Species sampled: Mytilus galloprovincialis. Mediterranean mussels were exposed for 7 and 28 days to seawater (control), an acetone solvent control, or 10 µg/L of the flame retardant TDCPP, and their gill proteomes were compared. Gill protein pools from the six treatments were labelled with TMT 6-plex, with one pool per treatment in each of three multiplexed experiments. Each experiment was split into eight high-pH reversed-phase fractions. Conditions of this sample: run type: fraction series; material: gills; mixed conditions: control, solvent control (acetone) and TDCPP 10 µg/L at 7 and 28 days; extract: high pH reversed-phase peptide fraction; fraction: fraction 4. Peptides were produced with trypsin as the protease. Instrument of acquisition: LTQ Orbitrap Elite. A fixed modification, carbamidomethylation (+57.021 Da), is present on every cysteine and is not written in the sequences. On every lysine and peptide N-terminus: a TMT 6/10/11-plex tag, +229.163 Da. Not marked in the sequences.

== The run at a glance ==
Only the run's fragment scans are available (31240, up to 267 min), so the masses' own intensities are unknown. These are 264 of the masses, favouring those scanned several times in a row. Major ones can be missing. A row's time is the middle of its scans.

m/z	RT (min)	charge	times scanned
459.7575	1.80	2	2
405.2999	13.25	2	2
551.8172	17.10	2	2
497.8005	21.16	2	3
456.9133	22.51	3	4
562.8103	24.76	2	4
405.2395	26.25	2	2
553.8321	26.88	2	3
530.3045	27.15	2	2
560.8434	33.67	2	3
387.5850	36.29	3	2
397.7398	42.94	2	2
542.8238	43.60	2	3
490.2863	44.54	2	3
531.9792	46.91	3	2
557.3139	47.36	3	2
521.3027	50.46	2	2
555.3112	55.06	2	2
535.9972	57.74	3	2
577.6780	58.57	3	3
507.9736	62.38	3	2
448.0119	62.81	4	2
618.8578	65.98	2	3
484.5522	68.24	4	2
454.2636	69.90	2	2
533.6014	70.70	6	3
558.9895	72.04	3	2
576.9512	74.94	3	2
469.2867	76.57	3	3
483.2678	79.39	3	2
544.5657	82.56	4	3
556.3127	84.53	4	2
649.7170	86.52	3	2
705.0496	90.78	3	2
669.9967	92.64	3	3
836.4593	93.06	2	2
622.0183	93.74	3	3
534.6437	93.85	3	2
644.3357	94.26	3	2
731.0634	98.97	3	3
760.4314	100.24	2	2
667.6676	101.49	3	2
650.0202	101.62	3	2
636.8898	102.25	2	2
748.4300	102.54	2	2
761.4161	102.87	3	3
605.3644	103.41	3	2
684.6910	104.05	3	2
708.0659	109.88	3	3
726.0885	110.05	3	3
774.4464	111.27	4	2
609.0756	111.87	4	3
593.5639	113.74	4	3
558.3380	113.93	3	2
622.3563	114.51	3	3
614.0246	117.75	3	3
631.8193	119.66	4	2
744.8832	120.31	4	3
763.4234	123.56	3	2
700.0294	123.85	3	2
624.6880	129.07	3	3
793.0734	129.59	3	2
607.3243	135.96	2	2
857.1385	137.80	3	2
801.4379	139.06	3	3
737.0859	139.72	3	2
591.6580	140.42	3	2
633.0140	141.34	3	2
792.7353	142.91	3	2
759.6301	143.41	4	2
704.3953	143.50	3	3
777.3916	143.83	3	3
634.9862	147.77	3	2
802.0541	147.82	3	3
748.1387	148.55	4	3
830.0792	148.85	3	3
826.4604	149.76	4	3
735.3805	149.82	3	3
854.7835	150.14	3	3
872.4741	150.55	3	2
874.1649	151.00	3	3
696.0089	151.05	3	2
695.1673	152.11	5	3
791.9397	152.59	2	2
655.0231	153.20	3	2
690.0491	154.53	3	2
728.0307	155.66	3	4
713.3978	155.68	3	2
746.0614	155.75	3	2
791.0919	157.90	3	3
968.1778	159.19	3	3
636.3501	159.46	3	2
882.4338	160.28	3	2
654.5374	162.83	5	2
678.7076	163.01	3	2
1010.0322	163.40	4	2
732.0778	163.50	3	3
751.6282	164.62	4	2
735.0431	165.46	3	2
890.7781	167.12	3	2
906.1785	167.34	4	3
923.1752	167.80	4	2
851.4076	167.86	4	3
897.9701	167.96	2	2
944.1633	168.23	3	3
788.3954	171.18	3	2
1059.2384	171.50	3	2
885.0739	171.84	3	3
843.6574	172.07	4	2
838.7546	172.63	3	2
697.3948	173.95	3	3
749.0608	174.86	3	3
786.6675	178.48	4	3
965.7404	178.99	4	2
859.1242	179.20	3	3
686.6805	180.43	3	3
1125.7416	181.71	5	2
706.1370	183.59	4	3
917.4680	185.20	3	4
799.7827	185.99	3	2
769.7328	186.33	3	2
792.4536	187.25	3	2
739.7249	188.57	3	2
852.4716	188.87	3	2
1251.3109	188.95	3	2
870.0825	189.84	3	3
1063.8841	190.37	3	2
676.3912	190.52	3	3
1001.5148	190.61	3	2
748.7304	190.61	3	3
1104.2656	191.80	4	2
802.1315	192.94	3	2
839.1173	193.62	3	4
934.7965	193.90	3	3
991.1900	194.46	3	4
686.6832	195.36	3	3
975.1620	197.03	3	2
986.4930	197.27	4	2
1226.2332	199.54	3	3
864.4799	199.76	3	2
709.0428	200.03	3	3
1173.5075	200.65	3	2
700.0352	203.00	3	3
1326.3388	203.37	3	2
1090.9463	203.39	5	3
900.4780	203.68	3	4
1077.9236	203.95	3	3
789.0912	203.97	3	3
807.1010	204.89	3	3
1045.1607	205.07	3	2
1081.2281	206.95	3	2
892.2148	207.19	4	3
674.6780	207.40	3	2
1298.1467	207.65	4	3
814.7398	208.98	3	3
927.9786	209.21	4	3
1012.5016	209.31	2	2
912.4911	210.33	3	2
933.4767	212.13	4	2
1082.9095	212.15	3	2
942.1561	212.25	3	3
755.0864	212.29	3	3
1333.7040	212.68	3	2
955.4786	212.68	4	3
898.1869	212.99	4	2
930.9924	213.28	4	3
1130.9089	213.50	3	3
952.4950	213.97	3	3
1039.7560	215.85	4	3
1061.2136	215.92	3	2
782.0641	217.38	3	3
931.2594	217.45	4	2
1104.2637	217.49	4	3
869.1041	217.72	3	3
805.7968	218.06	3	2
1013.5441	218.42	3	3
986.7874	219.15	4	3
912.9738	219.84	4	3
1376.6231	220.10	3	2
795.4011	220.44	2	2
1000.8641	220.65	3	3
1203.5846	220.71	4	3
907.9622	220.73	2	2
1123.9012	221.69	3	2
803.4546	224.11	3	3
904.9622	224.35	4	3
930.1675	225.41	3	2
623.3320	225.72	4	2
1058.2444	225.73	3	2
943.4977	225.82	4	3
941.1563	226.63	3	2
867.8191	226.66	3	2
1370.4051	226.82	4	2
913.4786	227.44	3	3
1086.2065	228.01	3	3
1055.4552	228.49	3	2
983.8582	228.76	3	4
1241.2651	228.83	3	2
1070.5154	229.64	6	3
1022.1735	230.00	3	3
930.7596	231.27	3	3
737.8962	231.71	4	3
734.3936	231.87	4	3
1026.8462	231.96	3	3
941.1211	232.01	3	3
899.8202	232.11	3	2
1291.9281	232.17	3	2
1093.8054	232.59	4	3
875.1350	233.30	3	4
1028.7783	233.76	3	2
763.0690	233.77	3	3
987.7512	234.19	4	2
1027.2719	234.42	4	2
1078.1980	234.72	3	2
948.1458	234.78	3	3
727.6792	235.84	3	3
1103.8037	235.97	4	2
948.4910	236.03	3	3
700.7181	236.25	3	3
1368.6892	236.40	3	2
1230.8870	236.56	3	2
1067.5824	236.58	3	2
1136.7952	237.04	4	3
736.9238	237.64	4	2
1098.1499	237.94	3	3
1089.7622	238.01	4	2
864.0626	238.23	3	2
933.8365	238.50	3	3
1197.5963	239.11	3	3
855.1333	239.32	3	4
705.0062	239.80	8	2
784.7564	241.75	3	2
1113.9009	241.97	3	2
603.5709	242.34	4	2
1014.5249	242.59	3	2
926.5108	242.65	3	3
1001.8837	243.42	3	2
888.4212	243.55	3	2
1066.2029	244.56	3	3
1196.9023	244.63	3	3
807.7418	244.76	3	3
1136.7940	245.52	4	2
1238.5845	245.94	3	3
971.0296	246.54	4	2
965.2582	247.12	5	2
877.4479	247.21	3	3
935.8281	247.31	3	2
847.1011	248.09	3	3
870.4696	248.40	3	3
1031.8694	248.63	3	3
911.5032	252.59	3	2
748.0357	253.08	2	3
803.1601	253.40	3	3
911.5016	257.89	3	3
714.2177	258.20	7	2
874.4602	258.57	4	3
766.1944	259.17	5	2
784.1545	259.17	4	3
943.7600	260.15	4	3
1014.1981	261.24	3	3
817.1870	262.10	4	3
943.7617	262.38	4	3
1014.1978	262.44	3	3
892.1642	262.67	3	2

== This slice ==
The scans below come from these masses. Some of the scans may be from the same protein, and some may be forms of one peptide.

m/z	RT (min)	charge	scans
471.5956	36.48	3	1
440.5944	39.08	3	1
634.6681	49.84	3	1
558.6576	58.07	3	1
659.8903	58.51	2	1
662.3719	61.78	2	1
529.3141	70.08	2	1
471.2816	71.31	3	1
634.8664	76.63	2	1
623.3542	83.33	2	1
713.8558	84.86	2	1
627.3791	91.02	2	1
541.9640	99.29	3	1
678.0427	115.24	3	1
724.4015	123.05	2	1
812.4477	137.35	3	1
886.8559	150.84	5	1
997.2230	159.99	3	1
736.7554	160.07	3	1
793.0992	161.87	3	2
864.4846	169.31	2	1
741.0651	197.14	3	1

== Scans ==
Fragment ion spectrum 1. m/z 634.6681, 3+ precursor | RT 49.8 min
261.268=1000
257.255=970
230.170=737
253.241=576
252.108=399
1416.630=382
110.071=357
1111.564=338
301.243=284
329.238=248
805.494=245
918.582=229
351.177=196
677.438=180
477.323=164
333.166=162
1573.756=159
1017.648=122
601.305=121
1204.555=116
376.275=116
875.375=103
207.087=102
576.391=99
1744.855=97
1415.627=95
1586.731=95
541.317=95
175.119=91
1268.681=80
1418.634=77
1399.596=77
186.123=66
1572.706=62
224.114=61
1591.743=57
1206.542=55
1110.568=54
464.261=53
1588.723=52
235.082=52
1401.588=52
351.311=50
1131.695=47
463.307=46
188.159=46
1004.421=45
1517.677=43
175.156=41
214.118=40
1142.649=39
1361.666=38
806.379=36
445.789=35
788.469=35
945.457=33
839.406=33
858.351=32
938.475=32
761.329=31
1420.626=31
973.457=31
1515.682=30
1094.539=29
ID: VPDKENCPSNQR (prob. 0.90)
Protein: Uncharacterized protein (MGAL_10B086648, A0A8B6DSF9)
Interpreted peaks: 175.119 y1, 230.170 whole tag, 301.243 a1, 329.238 b1, 541.317 b3, 601.305 y5, 761.329 y6, 858.351 y7-NH3, 875.375 y7, 1004.421 y8, 1361.666 y9, 1573.756 y11

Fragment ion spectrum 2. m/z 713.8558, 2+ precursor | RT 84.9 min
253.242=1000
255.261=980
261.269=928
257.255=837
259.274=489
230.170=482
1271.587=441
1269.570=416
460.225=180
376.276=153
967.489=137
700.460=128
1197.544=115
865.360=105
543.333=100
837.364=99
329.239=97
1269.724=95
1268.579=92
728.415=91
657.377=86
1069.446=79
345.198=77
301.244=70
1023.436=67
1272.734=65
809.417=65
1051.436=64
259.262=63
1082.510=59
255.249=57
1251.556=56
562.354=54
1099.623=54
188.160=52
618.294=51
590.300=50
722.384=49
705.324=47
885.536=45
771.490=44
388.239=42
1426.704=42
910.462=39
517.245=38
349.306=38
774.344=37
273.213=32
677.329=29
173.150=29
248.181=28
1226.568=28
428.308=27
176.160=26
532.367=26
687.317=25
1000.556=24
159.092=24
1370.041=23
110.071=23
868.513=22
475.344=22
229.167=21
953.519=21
ID: DDGTSCWK (prob. 0.90)
Protein: Uncharacterized protein (MGAL_10B086648, A0A8B6DSF9)
Interpreted peaks: 159.092 W immonium, 230.170 whole tag, 345.198 b1, 376.276 y1, 460.225 b2, 517.245 b3, 562.354 y2, 590.300 a4, 618.294 b4, 677.329 a5, 687.317 b5-H2O, 705.324 b5, 722.384 y3, 809.417 y4, 837.364 a6, 865.360 b6, 910.462 y5, 967.489 y6, 1023.436 a7, 1051.436 b7, 1082.510 y7, 1426.704 p
Probably co-isolated: VVDNAPAGVK [z=2] - 428.308 b2, 475.344 y2, 532.367 y3, 543.333 b3, 657.377 b4, 700.460 y5, 728.415 b5, 771.490 y6, 885.536 y7, 953.519 b8, 1000.556 y8

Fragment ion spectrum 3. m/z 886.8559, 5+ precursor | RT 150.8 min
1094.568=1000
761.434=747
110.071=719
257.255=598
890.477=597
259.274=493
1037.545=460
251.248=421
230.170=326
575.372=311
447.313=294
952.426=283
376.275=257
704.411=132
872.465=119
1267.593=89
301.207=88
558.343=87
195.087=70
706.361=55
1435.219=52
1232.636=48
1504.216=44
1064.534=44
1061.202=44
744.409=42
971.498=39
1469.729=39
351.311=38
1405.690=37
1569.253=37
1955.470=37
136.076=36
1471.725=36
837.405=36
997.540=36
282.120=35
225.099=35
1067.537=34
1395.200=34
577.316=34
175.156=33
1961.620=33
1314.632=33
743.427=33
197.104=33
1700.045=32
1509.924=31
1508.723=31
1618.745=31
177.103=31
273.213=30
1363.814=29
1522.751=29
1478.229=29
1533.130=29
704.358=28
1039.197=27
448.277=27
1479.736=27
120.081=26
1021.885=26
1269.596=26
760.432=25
ID: AFEEMDKDGSGSLTKEELEAGLSSHGFEGEQAK (prob. 0.99)
Protein: Calcium kinase dependent protein (AM593_00228, A0A3R5UB71)
Interpreted peaks: 110.071 H immonium, 120.081 F immonium, 195.087 int HG, 197.104 int SH-CO, 225.099 int SH, 230.170 whole tag, 273.213 a1, 282.120 int SHG, 301.207 b1, 376.275 y1, 447.313 y2, 448.277 b2, 558.343 y3-NH3, 575.372 y3, 577.316 b3, 704.411 y4, 706.361 b4, 743.427 y5-H2O, 744.409 y5-NH3, 761.434 y5, 837.405 b5, 872.465 y6-H2O, 890.477 y6, 952.426 b6, 971.498 b21+++, 1037.545 y7, 1094.568 y8, 1405.690 y11

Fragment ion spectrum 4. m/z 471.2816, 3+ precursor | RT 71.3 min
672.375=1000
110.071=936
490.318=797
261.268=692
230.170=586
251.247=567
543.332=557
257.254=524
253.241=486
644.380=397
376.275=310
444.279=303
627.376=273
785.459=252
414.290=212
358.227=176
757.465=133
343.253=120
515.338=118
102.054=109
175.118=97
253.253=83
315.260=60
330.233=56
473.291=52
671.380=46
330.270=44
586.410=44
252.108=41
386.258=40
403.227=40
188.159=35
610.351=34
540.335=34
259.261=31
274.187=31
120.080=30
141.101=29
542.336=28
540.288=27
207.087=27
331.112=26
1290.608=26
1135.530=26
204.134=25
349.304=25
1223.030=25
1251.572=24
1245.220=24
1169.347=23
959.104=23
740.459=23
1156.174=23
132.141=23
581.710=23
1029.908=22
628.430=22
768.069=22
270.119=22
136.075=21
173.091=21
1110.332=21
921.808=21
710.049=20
ID: LAEEIHNK (prob. 0.99)
Protein: Eukaryotic translation initiation factor 5 (MGAL_10B091495, A0A8B6DGB3)
Interpreted peaks: 102.054 E immonium, 110.071 H immonium, 230.170 whole tag, 252.108 int HN, 315.260 a1, 343.253 b1, 376.275 y1, 414.290 b2, 473.291 y2-NH3, 490.318 y2, 515.338 a3, 543.332 b3, 610.351 y3-NH3, 627.376 y3, 644.380 a4, 672.375 b4, 740.459 y4, 757.465 a5, 785.459 b5

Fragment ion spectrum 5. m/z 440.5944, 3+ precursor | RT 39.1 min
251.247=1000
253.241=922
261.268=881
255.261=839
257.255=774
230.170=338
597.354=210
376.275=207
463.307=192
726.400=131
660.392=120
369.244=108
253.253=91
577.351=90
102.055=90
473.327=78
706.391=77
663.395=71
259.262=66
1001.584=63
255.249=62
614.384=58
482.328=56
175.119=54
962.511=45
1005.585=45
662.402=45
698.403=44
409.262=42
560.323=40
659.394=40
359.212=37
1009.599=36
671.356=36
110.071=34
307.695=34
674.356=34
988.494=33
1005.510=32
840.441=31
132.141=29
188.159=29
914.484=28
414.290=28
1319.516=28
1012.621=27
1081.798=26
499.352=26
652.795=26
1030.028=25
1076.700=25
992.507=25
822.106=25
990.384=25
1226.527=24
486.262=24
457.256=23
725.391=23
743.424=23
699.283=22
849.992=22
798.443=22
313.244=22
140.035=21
ID: RLDENSK (prob. 0.90); else RIDENSK (prob. 0.05)
Protein: NADH dehydrogenase (Ubiquinone) 1 alpha subcomplex subunit 10 (MGAL_10B001464, A0A8B6EMD6)
Interpreted peaks for the leading candidate: 102.055 E immonium, 230.170 whole tag, 307.695 b3++, 376.275 y1, 463.307 y2, 482.328 b2-NH3, 499.352 b2, 560.323 y3-NH3, 577.351 y3, 597.354 b3-NH3, 614.384 b3, 660.392 p++, 706.391 y4, 726.400 b4-NH3, 743.424 b4, 840.441 b5-NH3

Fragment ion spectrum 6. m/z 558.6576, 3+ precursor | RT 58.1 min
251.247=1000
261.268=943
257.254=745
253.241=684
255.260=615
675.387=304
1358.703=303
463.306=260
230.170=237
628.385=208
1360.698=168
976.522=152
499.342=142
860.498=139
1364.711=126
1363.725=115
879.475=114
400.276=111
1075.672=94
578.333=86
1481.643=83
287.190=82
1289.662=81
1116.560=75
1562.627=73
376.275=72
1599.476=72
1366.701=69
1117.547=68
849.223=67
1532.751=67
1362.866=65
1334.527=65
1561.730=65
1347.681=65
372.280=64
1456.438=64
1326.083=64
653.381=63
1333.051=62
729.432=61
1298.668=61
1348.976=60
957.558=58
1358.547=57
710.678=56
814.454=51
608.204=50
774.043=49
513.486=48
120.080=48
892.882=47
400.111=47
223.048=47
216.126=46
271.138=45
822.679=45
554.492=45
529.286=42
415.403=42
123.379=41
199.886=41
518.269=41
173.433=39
ID: GIVETNRPDSK (prob. 0.99)
Protein: 26S proteasome non-ATPase regulatory subunit 6 (MGAL_10B040323, A0A8B6GPF1)
Interpreted peaks: 230.170 whole tag, 287.190 b1, 372.280 a2, 376.275 y1, 400.276 b2, 463.306 y2, 499.342 b3, 578.333 y3, 628.385 b4, 675.387 y4, 729.432 b5, 814.454 y5-NH3
Probably co-isolated: RPTDPPEYNK [z=3] - 653.381 y3, 879.475 y5, 976.522 y6, 1289.662 y9

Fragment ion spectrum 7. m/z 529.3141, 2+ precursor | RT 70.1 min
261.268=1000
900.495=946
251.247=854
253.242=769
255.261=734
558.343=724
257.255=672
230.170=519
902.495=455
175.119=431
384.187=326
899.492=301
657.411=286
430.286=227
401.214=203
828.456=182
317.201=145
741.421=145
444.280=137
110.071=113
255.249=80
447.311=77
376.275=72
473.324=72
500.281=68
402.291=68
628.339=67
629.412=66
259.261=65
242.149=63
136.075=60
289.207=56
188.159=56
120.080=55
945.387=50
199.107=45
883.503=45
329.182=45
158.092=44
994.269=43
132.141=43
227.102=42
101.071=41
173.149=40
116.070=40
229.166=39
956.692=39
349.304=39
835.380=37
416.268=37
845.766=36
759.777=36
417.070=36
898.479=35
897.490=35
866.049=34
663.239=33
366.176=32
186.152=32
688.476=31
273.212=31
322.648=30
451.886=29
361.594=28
ID: SIQVPER (prob. 0.95)
Protein: Uncharacterized protein (MGAL_10B079592, A0A8B6C8Q7)
Interpreted peaks: 101.071 Q immonium, 158.092 y1-NH3, 175.119 y1, 230.170 whole tag, 289.207 a1, 317.201 b1, 384.187 y3-NH3, 401.214 y3, 402.291 a2, 430.286 b2, 500.281 y4, 558.343 b3, 628.339 y5, 629.412 a4, 657.411 b4, 741.421 y6, 883.503 b6

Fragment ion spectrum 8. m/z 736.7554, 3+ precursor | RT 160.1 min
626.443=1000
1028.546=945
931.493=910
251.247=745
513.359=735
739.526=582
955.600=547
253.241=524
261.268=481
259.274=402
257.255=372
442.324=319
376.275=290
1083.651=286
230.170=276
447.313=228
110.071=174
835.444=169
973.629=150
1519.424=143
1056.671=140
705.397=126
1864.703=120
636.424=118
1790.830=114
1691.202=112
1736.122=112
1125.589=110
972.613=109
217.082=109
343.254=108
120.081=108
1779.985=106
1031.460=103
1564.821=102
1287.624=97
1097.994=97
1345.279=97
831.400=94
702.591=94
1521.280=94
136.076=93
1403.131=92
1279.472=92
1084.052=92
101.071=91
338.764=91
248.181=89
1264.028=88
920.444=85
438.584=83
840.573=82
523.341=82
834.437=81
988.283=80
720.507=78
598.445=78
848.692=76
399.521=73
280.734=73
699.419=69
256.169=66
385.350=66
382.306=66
ID: LVALITDQPPPEEEAK (prob. 0.99)
Protein: EDR1/CTR1/ARMC3-like peptidase-like domain-containing protein (MGAL_10B053277, A0A8B6FWK6)
Interpreted peaks: 101.071 Q immonium, 217.082 int TD, 230.170 whole tag, 343.254 b1, 376.275 y1, 442.324 b2, 447.313 y2, 513.359 b3, 598.445 a4, 626.443 b4, 705.397 y4, 739.526 b5, 834.437 y5, 840.573 b6, 931.493 y6, 955.600 b7, 1028.546 y7, 1083.651 b8, 1125.589 y8, 1564.821 y12-H2O

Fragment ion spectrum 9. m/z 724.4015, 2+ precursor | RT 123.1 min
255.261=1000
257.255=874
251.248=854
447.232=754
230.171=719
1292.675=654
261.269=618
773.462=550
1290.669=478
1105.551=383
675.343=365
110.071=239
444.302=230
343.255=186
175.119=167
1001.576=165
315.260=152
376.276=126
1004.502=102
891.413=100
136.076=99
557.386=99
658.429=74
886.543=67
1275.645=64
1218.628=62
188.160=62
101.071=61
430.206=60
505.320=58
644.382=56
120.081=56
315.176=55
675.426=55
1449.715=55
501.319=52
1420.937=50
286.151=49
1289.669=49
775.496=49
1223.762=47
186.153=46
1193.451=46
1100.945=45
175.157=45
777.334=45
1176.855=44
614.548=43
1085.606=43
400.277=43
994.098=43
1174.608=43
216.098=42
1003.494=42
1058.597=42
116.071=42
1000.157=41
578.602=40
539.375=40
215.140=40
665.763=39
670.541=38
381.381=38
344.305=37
ID: LTITDLDGSQR (prob. 0.99)
Protein: Opine dehydrogenase domain-containing protein (MGAL_10B022200, A0A8B6EE00)
Interpreted peaks: 101.071 Q immonium, 175.119 y1, 230.171 whole tag, 286.151 y2-NH3, 315.260 a1, 343.255 b1, 430.206 y4-NH3, 444.302 b2, 447.232 y4, 539.375 b3-H2O, 557.386 b3, 658.429 b4, 675.343 y6, 773.462 b5, 886.543 b6, 891.413 y8, 1001.576 b7, 1004.502 y9, 1058.597 b8, 1105.551 y10

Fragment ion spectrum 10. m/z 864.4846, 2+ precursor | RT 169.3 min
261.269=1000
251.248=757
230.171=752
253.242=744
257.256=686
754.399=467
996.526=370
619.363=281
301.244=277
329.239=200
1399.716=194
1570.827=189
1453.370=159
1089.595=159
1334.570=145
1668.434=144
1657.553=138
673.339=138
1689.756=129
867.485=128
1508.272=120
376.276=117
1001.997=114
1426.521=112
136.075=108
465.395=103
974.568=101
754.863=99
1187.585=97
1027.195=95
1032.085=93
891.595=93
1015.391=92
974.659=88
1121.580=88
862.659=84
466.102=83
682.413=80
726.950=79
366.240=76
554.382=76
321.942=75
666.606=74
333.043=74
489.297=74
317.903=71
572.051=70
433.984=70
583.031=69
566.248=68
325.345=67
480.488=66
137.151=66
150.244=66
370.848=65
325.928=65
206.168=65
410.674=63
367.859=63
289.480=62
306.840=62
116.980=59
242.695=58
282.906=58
ID: VYFDIEIGGEK (prob. 0.99)
Protein: Peptidyl-prolyl cis-trans isomerase (MGAL_10B022338, A0A8B6C6Z2)
Interpreted peaks: 136.075 Y immonium, 230.171 whole tag, 301.244 a1, 329.239 b1, 376.276 y1, 619.363 y4, 754.399 b4, 867.485 b5, 974.568 y7, 996.526 b6, 1089.595 y8

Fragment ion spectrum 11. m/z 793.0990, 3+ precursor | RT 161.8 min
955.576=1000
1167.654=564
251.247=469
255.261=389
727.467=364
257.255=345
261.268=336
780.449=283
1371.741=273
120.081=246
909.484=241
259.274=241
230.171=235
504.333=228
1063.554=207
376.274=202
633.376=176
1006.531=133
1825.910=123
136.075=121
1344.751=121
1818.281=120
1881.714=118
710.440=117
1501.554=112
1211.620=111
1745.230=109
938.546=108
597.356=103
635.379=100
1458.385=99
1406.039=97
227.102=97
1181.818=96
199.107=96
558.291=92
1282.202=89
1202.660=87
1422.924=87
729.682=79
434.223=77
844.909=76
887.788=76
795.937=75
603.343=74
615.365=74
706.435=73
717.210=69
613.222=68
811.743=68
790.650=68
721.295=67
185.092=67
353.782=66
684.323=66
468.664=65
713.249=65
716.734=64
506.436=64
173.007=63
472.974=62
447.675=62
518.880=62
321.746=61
ID: RIIDLDPDFGPEFEQK (prob. 0.99)
Protein: Protein HTATIP2 (MGAL_10B054759, A0A8B6GB52)
Interpreted peaks: 120.081 F immonium, 199.107 int PE-CO, 227.102 int PE, 230.171 whole tag, 376.274 y1, 504.333 y2, 615.365 y3-H2O, 633.376 y3, 710.440 b4-NH3, 727.467 b4, 780.449 y4, 909.484 y5, 938.546 b6-NH3, 955.576 b6, 1006.531 y6, 1063.554 y7, 1167.654 b8, 1371.741 b10

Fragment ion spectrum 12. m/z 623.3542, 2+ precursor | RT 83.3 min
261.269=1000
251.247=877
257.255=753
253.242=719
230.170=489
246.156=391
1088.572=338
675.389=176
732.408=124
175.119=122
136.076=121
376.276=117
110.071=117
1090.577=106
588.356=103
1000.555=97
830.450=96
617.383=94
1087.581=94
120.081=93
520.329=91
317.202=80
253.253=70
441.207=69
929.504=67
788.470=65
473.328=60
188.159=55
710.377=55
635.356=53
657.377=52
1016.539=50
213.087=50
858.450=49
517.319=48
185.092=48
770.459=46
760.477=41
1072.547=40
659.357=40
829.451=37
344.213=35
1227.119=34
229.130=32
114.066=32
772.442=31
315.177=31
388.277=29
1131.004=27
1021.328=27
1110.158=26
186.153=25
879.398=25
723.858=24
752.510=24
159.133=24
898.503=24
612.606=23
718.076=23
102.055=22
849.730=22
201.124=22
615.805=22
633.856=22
ID: SVTASLPDAR (prob. 0.99)
Protein: Protein transport protein SEC24 (MGAL_10B062123, A0A8B6HD39)
Interpreted peaks: 175.119 y1, 229.130 y2-NH3, 230.170 whole tag, 246.156 y2, 317.202 b1, 388.277 a2, 441.207 y4-NH3, 517.319 b3, 588.356 b4, 657.377 b5-H2O, 675.389 b5, 760.477 a6, 770.459 b6-H2O, 788.470 b6, 929.504 y9, 1000.555 b8

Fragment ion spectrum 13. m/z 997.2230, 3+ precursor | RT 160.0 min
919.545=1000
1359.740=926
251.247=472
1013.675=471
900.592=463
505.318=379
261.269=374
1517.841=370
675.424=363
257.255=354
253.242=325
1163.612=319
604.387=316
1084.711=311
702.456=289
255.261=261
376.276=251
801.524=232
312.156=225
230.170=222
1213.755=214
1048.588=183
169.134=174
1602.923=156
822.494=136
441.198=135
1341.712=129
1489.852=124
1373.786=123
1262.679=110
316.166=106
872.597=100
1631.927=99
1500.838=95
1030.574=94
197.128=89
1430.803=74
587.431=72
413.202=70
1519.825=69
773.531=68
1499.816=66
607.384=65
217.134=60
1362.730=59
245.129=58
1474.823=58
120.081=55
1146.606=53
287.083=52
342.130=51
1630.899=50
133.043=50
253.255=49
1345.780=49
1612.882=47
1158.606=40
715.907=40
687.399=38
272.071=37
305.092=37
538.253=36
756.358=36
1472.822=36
ID: KDVVIAECGSLPVDEPFAVEK (prob. 0.99)
Protein: Peptidyl-prolyl cis-trans isomerase (MGAL_10B022338, A0A8B6C6Z2)
Interpreted peaks: 120.081 F immonium, 133.043 C(cam) immonium, 169.134 int PV-CO, 197.128 int PV, 217.134 int PF-CO, 230.170 whole tag, 245.129 int PF, 287.083 int CGS-H2O, 305.092 int CGS, 312.156 int PVD, 316.166 int PFA, 342.130 int DEP, 376.276 y1, 441.198 int PVDE, 505.318 y2, 538.253 int PVDEP, 587.431 b1, 604.387 y3, 607.384 b7++, 675.424 y4, 687.399 b8++, 702.456 b2, 715.907 b9++, 773.531 a3, 801.524 b3, 822.494 y5, 872.597 a4, 900.592 b4, 919.545 y6, 1013.675 b5, 1030.574 y7-H2O, 1048.588 y7, 1084.711 b6, 1163.612 y8, 1213.755 b7, 1262.679 y9, 1359.740 y10, 1373.786 b8, 1430.803 b9, 1472.822 y11, 1489.852 a10, 1499.816 b10-H2O, 1517.841 b10

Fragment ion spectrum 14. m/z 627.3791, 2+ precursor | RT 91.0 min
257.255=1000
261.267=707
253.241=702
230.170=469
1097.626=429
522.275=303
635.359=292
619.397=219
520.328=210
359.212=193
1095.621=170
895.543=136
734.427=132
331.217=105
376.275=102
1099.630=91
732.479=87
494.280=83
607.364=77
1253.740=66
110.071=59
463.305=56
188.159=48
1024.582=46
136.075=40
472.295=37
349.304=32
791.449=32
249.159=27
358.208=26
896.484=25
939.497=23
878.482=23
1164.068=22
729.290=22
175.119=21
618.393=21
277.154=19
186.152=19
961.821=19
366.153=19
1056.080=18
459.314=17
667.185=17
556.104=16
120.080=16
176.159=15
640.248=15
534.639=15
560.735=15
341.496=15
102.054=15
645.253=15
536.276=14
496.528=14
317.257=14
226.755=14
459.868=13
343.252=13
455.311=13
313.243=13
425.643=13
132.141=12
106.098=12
ID: EYIVGSK (prob. 0.99)
Protein: Opine dehydrogenase domain-containing protein (MGAL_10B022200, A0A8B6EE00)
Interpreted peaks: 102.054 E immonium, 136.075 Y immonium, 230.170 whole tag, 331.217 a1, 359.212 b1, 376.275 y1, 463.305 y2, 494.280 a2, 520.328 y3, 522.275 b2, 607.364 a3, 619.397 y4, 635.359 b3, 732.479 y5, 734.427 b4, 791.449 b5, 878.482 b6, 895.543 y6, 1253.740 p

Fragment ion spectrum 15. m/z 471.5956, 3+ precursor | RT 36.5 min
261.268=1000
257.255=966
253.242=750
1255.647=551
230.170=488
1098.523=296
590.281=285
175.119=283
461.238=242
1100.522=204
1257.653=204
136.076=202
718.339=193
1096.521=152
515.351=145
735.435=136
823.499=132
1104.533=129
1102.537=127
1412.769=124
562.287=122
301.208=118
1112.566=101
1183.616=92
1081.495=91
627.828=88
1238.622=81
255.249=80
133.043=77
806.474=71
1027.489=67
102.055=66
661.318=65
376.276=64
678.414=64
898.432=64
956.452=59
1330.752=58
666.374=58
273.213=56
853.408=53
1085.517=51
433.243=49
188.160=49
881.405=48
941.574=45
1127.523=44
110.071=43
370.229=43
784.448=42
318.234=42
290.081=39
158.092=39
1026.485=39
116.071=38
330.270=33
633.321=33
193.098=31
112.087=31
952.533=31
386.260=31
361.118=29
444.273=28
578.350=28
ID: ACEAGYKR (prob. 0.99)
Protein: Uncharacterized protein (MGAL_10B058600, A0A8B6F3H4)
Interpreted peaks: 102.055 E immonium, 112.087 R-NH3 immonium, 133.043 C(cam) immonium, 136.076 Y immonium, 158.092 y1-NH3, 175.119 y1, 230.170 whole tag, 273.213 a1, 301.208 b1, 361.118 int CEA, 433.243 a2, 461.238 b2, 515.351 y2-NH3, 562.287 a3, 578.350 int GYK, 590.281 b3, 633.321 a4, 661.318 b4, 678.414 y3-NH3, 718.339 b5, 735.435 y4-NH3, 806.474 y5-NH3, 823.499 y5, 853.408 a6, 881.405 b6, 952.533 y6, 1112.566 y7, 1412.769 p

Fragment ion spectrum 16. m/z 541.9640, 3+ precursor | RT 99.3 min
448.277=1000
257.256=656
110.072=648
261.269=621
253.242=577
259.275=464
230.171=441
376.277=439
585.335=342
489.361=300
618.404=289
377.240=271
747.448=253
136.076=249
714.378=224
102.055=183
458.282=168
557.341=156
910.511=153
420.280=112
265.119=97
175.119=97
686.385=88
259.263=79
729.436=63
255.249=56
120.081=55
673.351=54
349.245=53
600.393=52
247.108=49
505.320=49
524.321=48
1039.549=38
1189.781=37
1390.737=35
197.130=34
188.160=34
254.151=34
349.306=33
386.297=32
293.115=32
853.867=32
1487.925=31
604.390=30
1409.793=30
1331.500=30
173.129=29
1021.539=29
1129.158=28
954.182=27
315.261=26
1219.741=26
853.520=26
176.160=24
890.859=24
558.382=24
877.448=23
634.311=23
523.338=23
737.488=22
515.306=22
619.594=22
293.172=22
ID: FAHEYEELK (prob. 0.99)
Protein: Tenascin (MGAL_10B051527, A0A8B6BGS1)
Interpreted peaks: 102.055 E immonium, 110.072 H immonium, 120.081 F immonium, 136.076 Y immonium, 230.171 whole tag, 265.119 int EY-CO, 293.115 int EY, 293.172 b3++, 349.245 a1, 376.277 y1, 377.240 b1, 420.280 a2, 448.277 b2, 489.361 y2, 557.341 a3, 585.335 b3, 600.393 y3-H2O, 618.404 y3, 686.385 a4, 714.378 b4, 729.436 y4-H2O, 747.448 y4, 877.448 b5, 910.511 y5, 1021.539 y6-H2O, 1039.549 y6

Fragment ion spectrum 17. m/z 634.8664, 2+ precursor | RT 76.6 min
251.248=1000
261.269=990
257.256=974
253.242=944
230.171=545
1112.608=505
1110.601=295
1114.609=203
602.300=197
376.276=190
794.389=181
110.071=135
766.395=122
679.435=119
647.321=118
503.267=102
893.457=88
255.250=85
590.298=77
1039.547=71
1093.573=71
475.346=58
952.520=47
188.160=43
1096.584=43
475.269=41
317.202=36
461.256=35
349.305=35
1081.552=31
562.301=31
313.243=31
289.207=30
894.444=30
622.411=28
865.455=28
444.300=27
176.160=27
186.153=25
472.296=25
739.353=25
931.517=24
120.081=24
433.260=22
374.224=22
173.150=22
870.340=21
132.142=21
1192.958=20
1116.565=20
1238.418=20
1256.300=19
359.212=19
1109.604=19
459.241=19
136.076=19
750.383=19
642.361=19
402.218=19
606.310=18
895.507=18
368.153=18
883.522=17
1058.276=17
ID: SGSEGFVK (prob. 0.90)
Protein: Protein HTATIP2 (MGAL_10B054759, A0A8B6GB52)
Interpreted peaks: 120.081 F immonium, 230.171 whole tag, 289.207 a1, 317.202 b1, 374.224 b2, 376.276 y1, 433.260 a3, 461.256 b3, 475.346 y2, 562.301 a4, 590.298 b4, 622.411 y3, 647.321 b5, 679.435 y4, 766.395 a6, 794.389 b6, 893.457 b7, 895.507 y6

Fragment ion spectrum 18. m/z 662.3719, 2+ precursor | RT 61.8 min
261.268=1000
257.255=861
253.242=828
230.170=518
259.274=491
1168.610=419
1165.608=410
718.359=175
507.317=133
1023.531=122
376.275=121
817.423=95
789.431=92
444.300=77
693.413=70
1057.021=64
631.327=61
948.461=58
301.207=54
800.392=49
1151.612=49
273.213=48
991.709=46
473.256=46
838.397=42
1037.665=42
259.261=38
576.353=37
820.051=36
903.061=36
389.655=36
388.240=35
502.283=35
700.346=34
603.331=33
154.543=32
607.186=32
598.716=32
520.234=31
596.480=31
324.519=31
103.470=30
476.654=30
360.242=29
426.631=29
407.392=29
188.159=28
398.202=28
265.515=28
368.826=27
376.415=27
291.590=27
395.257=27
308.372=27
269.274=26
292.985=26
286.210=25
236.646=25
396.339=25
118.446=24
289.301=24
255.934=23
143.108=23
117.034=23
ID: ASNESVMK (prob. 0.99)
Protein: Uncharacterized protein (MGAL_10B046794, A0A8B6H4Z2)
Interpreted peaks: 230.170 whole tag, 273.213 a1, 301.207 b1, 360.242 a2, 376.275 y1, 388.240 b2, 502.283 b3, 507.317 y2, 603.331 a4, 631.327 b4, 693.413 y4, 700.346 b5-H2O, 718.359 b5, 789.431 a6, 800.392 b6-NH3, 817.423 b6, 948.461 b7, 1023.531 y7

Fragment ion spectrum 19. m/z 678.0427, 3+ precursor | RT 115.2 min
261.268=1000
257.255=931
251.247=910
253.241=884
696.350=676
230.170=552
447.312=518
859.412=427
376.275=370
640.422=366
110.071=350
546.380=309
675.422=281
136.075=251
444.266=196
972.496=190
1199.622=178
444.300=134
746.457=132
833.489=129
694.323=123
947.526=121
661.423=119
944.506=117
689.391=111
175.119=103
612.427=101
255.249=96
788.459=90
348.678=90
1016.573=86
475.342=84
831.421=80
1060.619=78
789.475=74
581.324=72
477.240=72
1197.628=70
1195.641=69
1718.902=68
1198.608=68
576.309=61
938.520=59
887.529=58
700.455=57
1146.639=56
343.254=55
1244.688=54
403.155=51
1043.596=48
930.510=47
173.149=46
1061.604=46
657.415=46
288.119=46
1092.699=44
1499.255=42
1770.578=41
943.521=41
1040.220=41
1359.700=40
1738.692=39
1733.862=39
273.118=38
ID: VDHDYILNSAEVAK (prob. 0.99)
Protein: Protein HTATIP2 (MGAL_10B054759, A0A8B6GB52)
Interpreted peaks: 110.071 H immonium, 136.075 Y immonium, 230.170 whole tag, 273.118 int NSA, 288.119 int SAE, 348.678 b4++, 376.275 y1, 444.266 b2, 447.312 y2, 546.380 y3, 581.324 b3, 657.415 y4-H2O, 675.422 y4, 696.350 b4, 746.457 y5, 831.421 a5, 833.489 y6, 859.412 b5, 930.510 y7-NH3, 944.506 a6, 947.526 y7, 972.496 b6, 1043.596 y8-NH3, 1060.619 y8, 1199.622 b8

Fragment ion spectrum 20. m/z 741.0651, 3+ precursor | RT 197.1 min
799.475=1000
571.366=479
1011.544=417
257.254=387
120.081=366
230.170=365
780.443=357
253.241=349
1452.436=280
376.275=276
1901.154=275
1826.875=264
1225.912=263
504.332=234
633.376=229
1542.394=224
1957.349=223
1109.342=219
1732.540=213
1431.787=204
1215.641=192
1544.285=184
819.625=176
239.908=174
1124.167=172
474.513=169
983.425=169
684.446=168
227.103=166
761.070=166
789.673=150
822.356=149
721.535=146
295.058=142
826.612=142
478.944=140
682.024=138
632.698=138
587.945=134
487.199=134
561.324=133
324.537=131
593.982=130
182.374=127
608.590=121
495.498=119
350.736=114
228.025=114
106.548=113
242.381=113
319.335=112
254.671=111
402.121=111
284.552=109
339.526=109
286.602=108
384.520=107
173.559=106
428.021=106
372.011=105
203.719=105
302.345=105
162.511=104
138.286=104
Relative to scan 11, the neutral mass is about 156.10 Da lighter. Shared peaks include that scan's y1, y2, y3 and y4. Moved by the same mass: that scan's b4 to 571.366 (b3 here), b6 to 799.475 (b5 here), b8 to 1011.544 (b7 here), b10 to 1215.641 (b9 here).
ID: IIDLDPDFGPEFEQK (prob. 0.99)
Protein: Protein HTATIP2 (MGAL_10B054759, A0A8B6GB52)
Interpreted peaks: 120.081 F immonium, 230.170 whole tag, 376.275 y1, 504.332 y2, 571.366 b3, 633.376 y3, 684.446 b4, 780.443 y4, 799.475 b5, 1011.544 b7, 1215.641 b9

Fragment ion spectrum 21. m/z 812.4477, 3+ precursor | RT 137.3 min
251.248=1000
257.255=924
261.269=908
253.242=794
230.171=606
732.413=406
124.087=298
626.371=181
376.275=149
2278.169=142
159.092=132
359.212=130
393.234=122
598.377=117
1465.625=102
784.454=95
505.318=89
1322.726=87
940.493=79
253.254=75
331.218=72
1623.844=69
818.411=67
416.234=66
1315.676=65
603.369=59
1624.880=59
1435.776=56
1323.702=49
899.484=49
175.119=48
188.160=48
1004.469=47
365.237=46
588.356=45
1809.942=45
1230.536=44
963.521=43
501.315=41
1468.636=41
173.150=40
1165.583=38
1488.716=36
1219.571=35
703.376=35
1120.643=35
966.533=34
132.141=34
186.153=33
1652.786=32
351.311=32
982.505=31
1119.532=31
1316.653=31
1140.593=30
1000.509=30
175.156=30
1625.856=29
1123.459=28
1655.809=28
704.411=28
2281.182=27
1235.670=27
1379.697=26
ID: EGPLWSTLSDEEKEK (prob. 0.90)
Protein: HMG box domain-containing protein (MGAL_10B092212A, A0A8B6GU25)
Interpreted peaks: 159.092 W immonium, 230.171 whole tag, 331.218 a1, 359.212 b1, 376.275 y1, 416.234 b2, 505.318 y2, 598.377 a4, 626.371 b4, 899.484 b6, 982.505 b7-H2O, 1120.643 y5, 1235.670 y6, 1315.676 b10, 1322.726 y7, 1809.942 y11

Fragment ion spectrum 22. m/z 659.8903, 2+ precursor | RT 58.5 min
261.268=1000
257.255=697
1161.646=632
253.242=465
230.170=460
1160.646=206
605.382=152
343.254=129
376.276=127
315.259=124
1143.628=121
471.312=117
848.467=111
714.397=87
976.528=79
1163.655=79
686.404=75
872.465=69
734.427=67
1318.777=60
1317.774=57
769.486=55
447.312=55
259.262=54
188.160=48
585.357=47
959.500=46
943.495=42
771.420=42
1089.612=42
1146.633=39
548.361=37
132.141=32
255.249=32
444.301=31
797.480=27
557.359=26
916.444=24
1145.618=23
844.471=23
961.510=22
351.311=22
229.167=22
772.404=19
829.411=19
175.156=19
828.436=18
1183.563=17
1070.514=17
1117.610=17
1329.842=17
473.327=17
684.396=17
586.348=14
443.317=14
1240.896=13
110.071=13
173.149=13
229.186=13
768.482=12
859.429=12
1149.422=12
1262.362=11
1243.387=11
ID: LQNEGTAK (prob. 0.99)
Protein: Uncharacterized protein (MGAL_10B086648, A0A8B6DSF9)
Interpreted peaks: 230.170 whole tag, 315.259 a1, 343.254 b1, 376.276 y1, 443.317 a2, 447.312 y2, 471.312 b2, 548.361 y3, 557.359 a3, 585.357 b3, 605.382 y4, 686.404 a4, 714.397 b4, 734.427 y5, 771.420 b5, 844.471 a6, 848.467 y6, 872.465 b6, 943.495 b7, 959.500 y7-NH3, 976.528 y7, 1318.777 p

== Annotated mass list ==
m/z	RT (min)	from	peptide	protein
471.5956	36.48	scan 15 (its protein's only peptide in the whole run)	ACEAGYKR	Uncharacterized protein (A0A8B6F3H4) (rests on one peptide)
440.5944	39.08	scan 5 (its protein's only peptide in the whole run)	RLDENSK	NADH dehydrogenase (Ubiquinone) 1 alpha subcomplex subunit 10 (A0A8B6EMD6) (rests on one peptide)
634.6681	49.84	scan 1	VPDKENCPSNQR	Uncharacterized protein (A0A8B6DSF9)
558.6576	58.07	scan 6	GIVETNRPDSK	26S proteasome non-ATPase regulatory subunit 6 (A0A8B6GPF1)
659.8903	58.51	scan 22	LQNEGTAK	Uncharacterized protein (A0A8B6DSF9)
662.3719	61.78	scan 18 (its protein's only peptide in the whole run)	ASNESVMK	Uncharacterized protein (A0A8B6H4Z2) (rests on one peptide)
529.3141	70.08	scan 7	SIQVPER	Uncharacterized protein (A0A8B6C8Q7)
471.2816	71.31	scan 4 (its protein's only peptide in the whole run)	LAEEIHNK	Eukaryotic translation initiation factor 5 (A0A8B6DGB3) (rests on one peptide)
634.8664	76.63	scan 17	SGSEGFVK	Protein HTATIP2 (A0A8B6GB52)
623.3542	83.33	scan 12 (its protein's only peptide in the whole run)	SVTASLPDAR	Protein transport protein SEC24 (A0A8B6HD39) (rests on one peptide)
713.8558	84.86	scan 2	DDGTSCWK	Uncharacterized protein (A0A8B6DSF9)
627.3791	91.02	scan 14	EYIVGSK	Opine dehydrogenase domain-containing protein (A0A8B6EE00)
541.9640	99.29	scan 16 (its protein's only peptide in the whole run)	FAHEYEELK	Tenascin (A0A8B6BGS1) (rests on one peptide)
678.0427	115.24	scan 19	VDHDYILNSAEVAK	Protein HTATIP2 (A0A8B6GB52)
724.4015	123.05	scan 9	LTITDLDGSQR	Opine dehydrogenase domain-containing protein (A0A8B6EE00)
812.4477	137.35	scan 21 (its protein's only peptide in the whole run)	EGPLWSTLSDEEKEK	HMG box domain-containing protein (A0A8B6GU25) (rests on one peptide)
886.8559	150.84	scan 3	AFEEMDKDGSGSLTKEELEAGLSSHGFEGEQAK	Calcium kinase dependent protein (A0A3R5UB71)
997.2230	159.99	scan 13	KDVVIAECGSLPVDEPFAVEK	Peptidyl-prolyl cis-trans isomerase (A0A8B6C6Z2)
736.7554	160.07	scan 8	LVALITDQPPPEEEAK	EDR1/CTR1/ARMC3-like peptidase-like domain-containing protein (A0A8B6FWK6)
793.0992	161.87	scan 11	RIIDLDPDFGPEFEQK	Protein HTATIP2 (A0A8B6GB52)
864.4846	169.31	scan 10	VYFDIEIGGEK	Peptidyl-prolyl cis-trans isomerase (A0A8B6C6Z2)
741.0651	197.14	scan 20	IIDLDPDFGPEFEQK	Protein HTATIP2 (A0A8B6GB52)

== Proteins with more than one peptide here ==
- Scans 1, 2 and 22: 3 peptides of Uncharacterized protein (MGAL_10B086648, A0A8B6DSF9). These scans cover residues 19-26, 50-57 and 67-78 of its 284 residues.
- Scans 9 and 14: 2 peptides of Opine dehydrogenase domain-containing protein (MGAL_10B022200, A0A8B6EE00). These scans cover residues 58-68 and 372-378 of its 404 residues.
- Scans 10 and 13: 2 peptides of Peptidyl-prolyl cis-trans isomerase (MGAL_10B022338, A0A8B6C6Z2). These scans cover residues 29-39 and 183-203 of its 208 residues.
- Scans 11, 17, 19 and 20: 4 peptides of Protein HTATIP2 (MGAL_10B054759, A0A8B6GB52). These scans cover residues 42-57 and 88-109 of its 238 residues.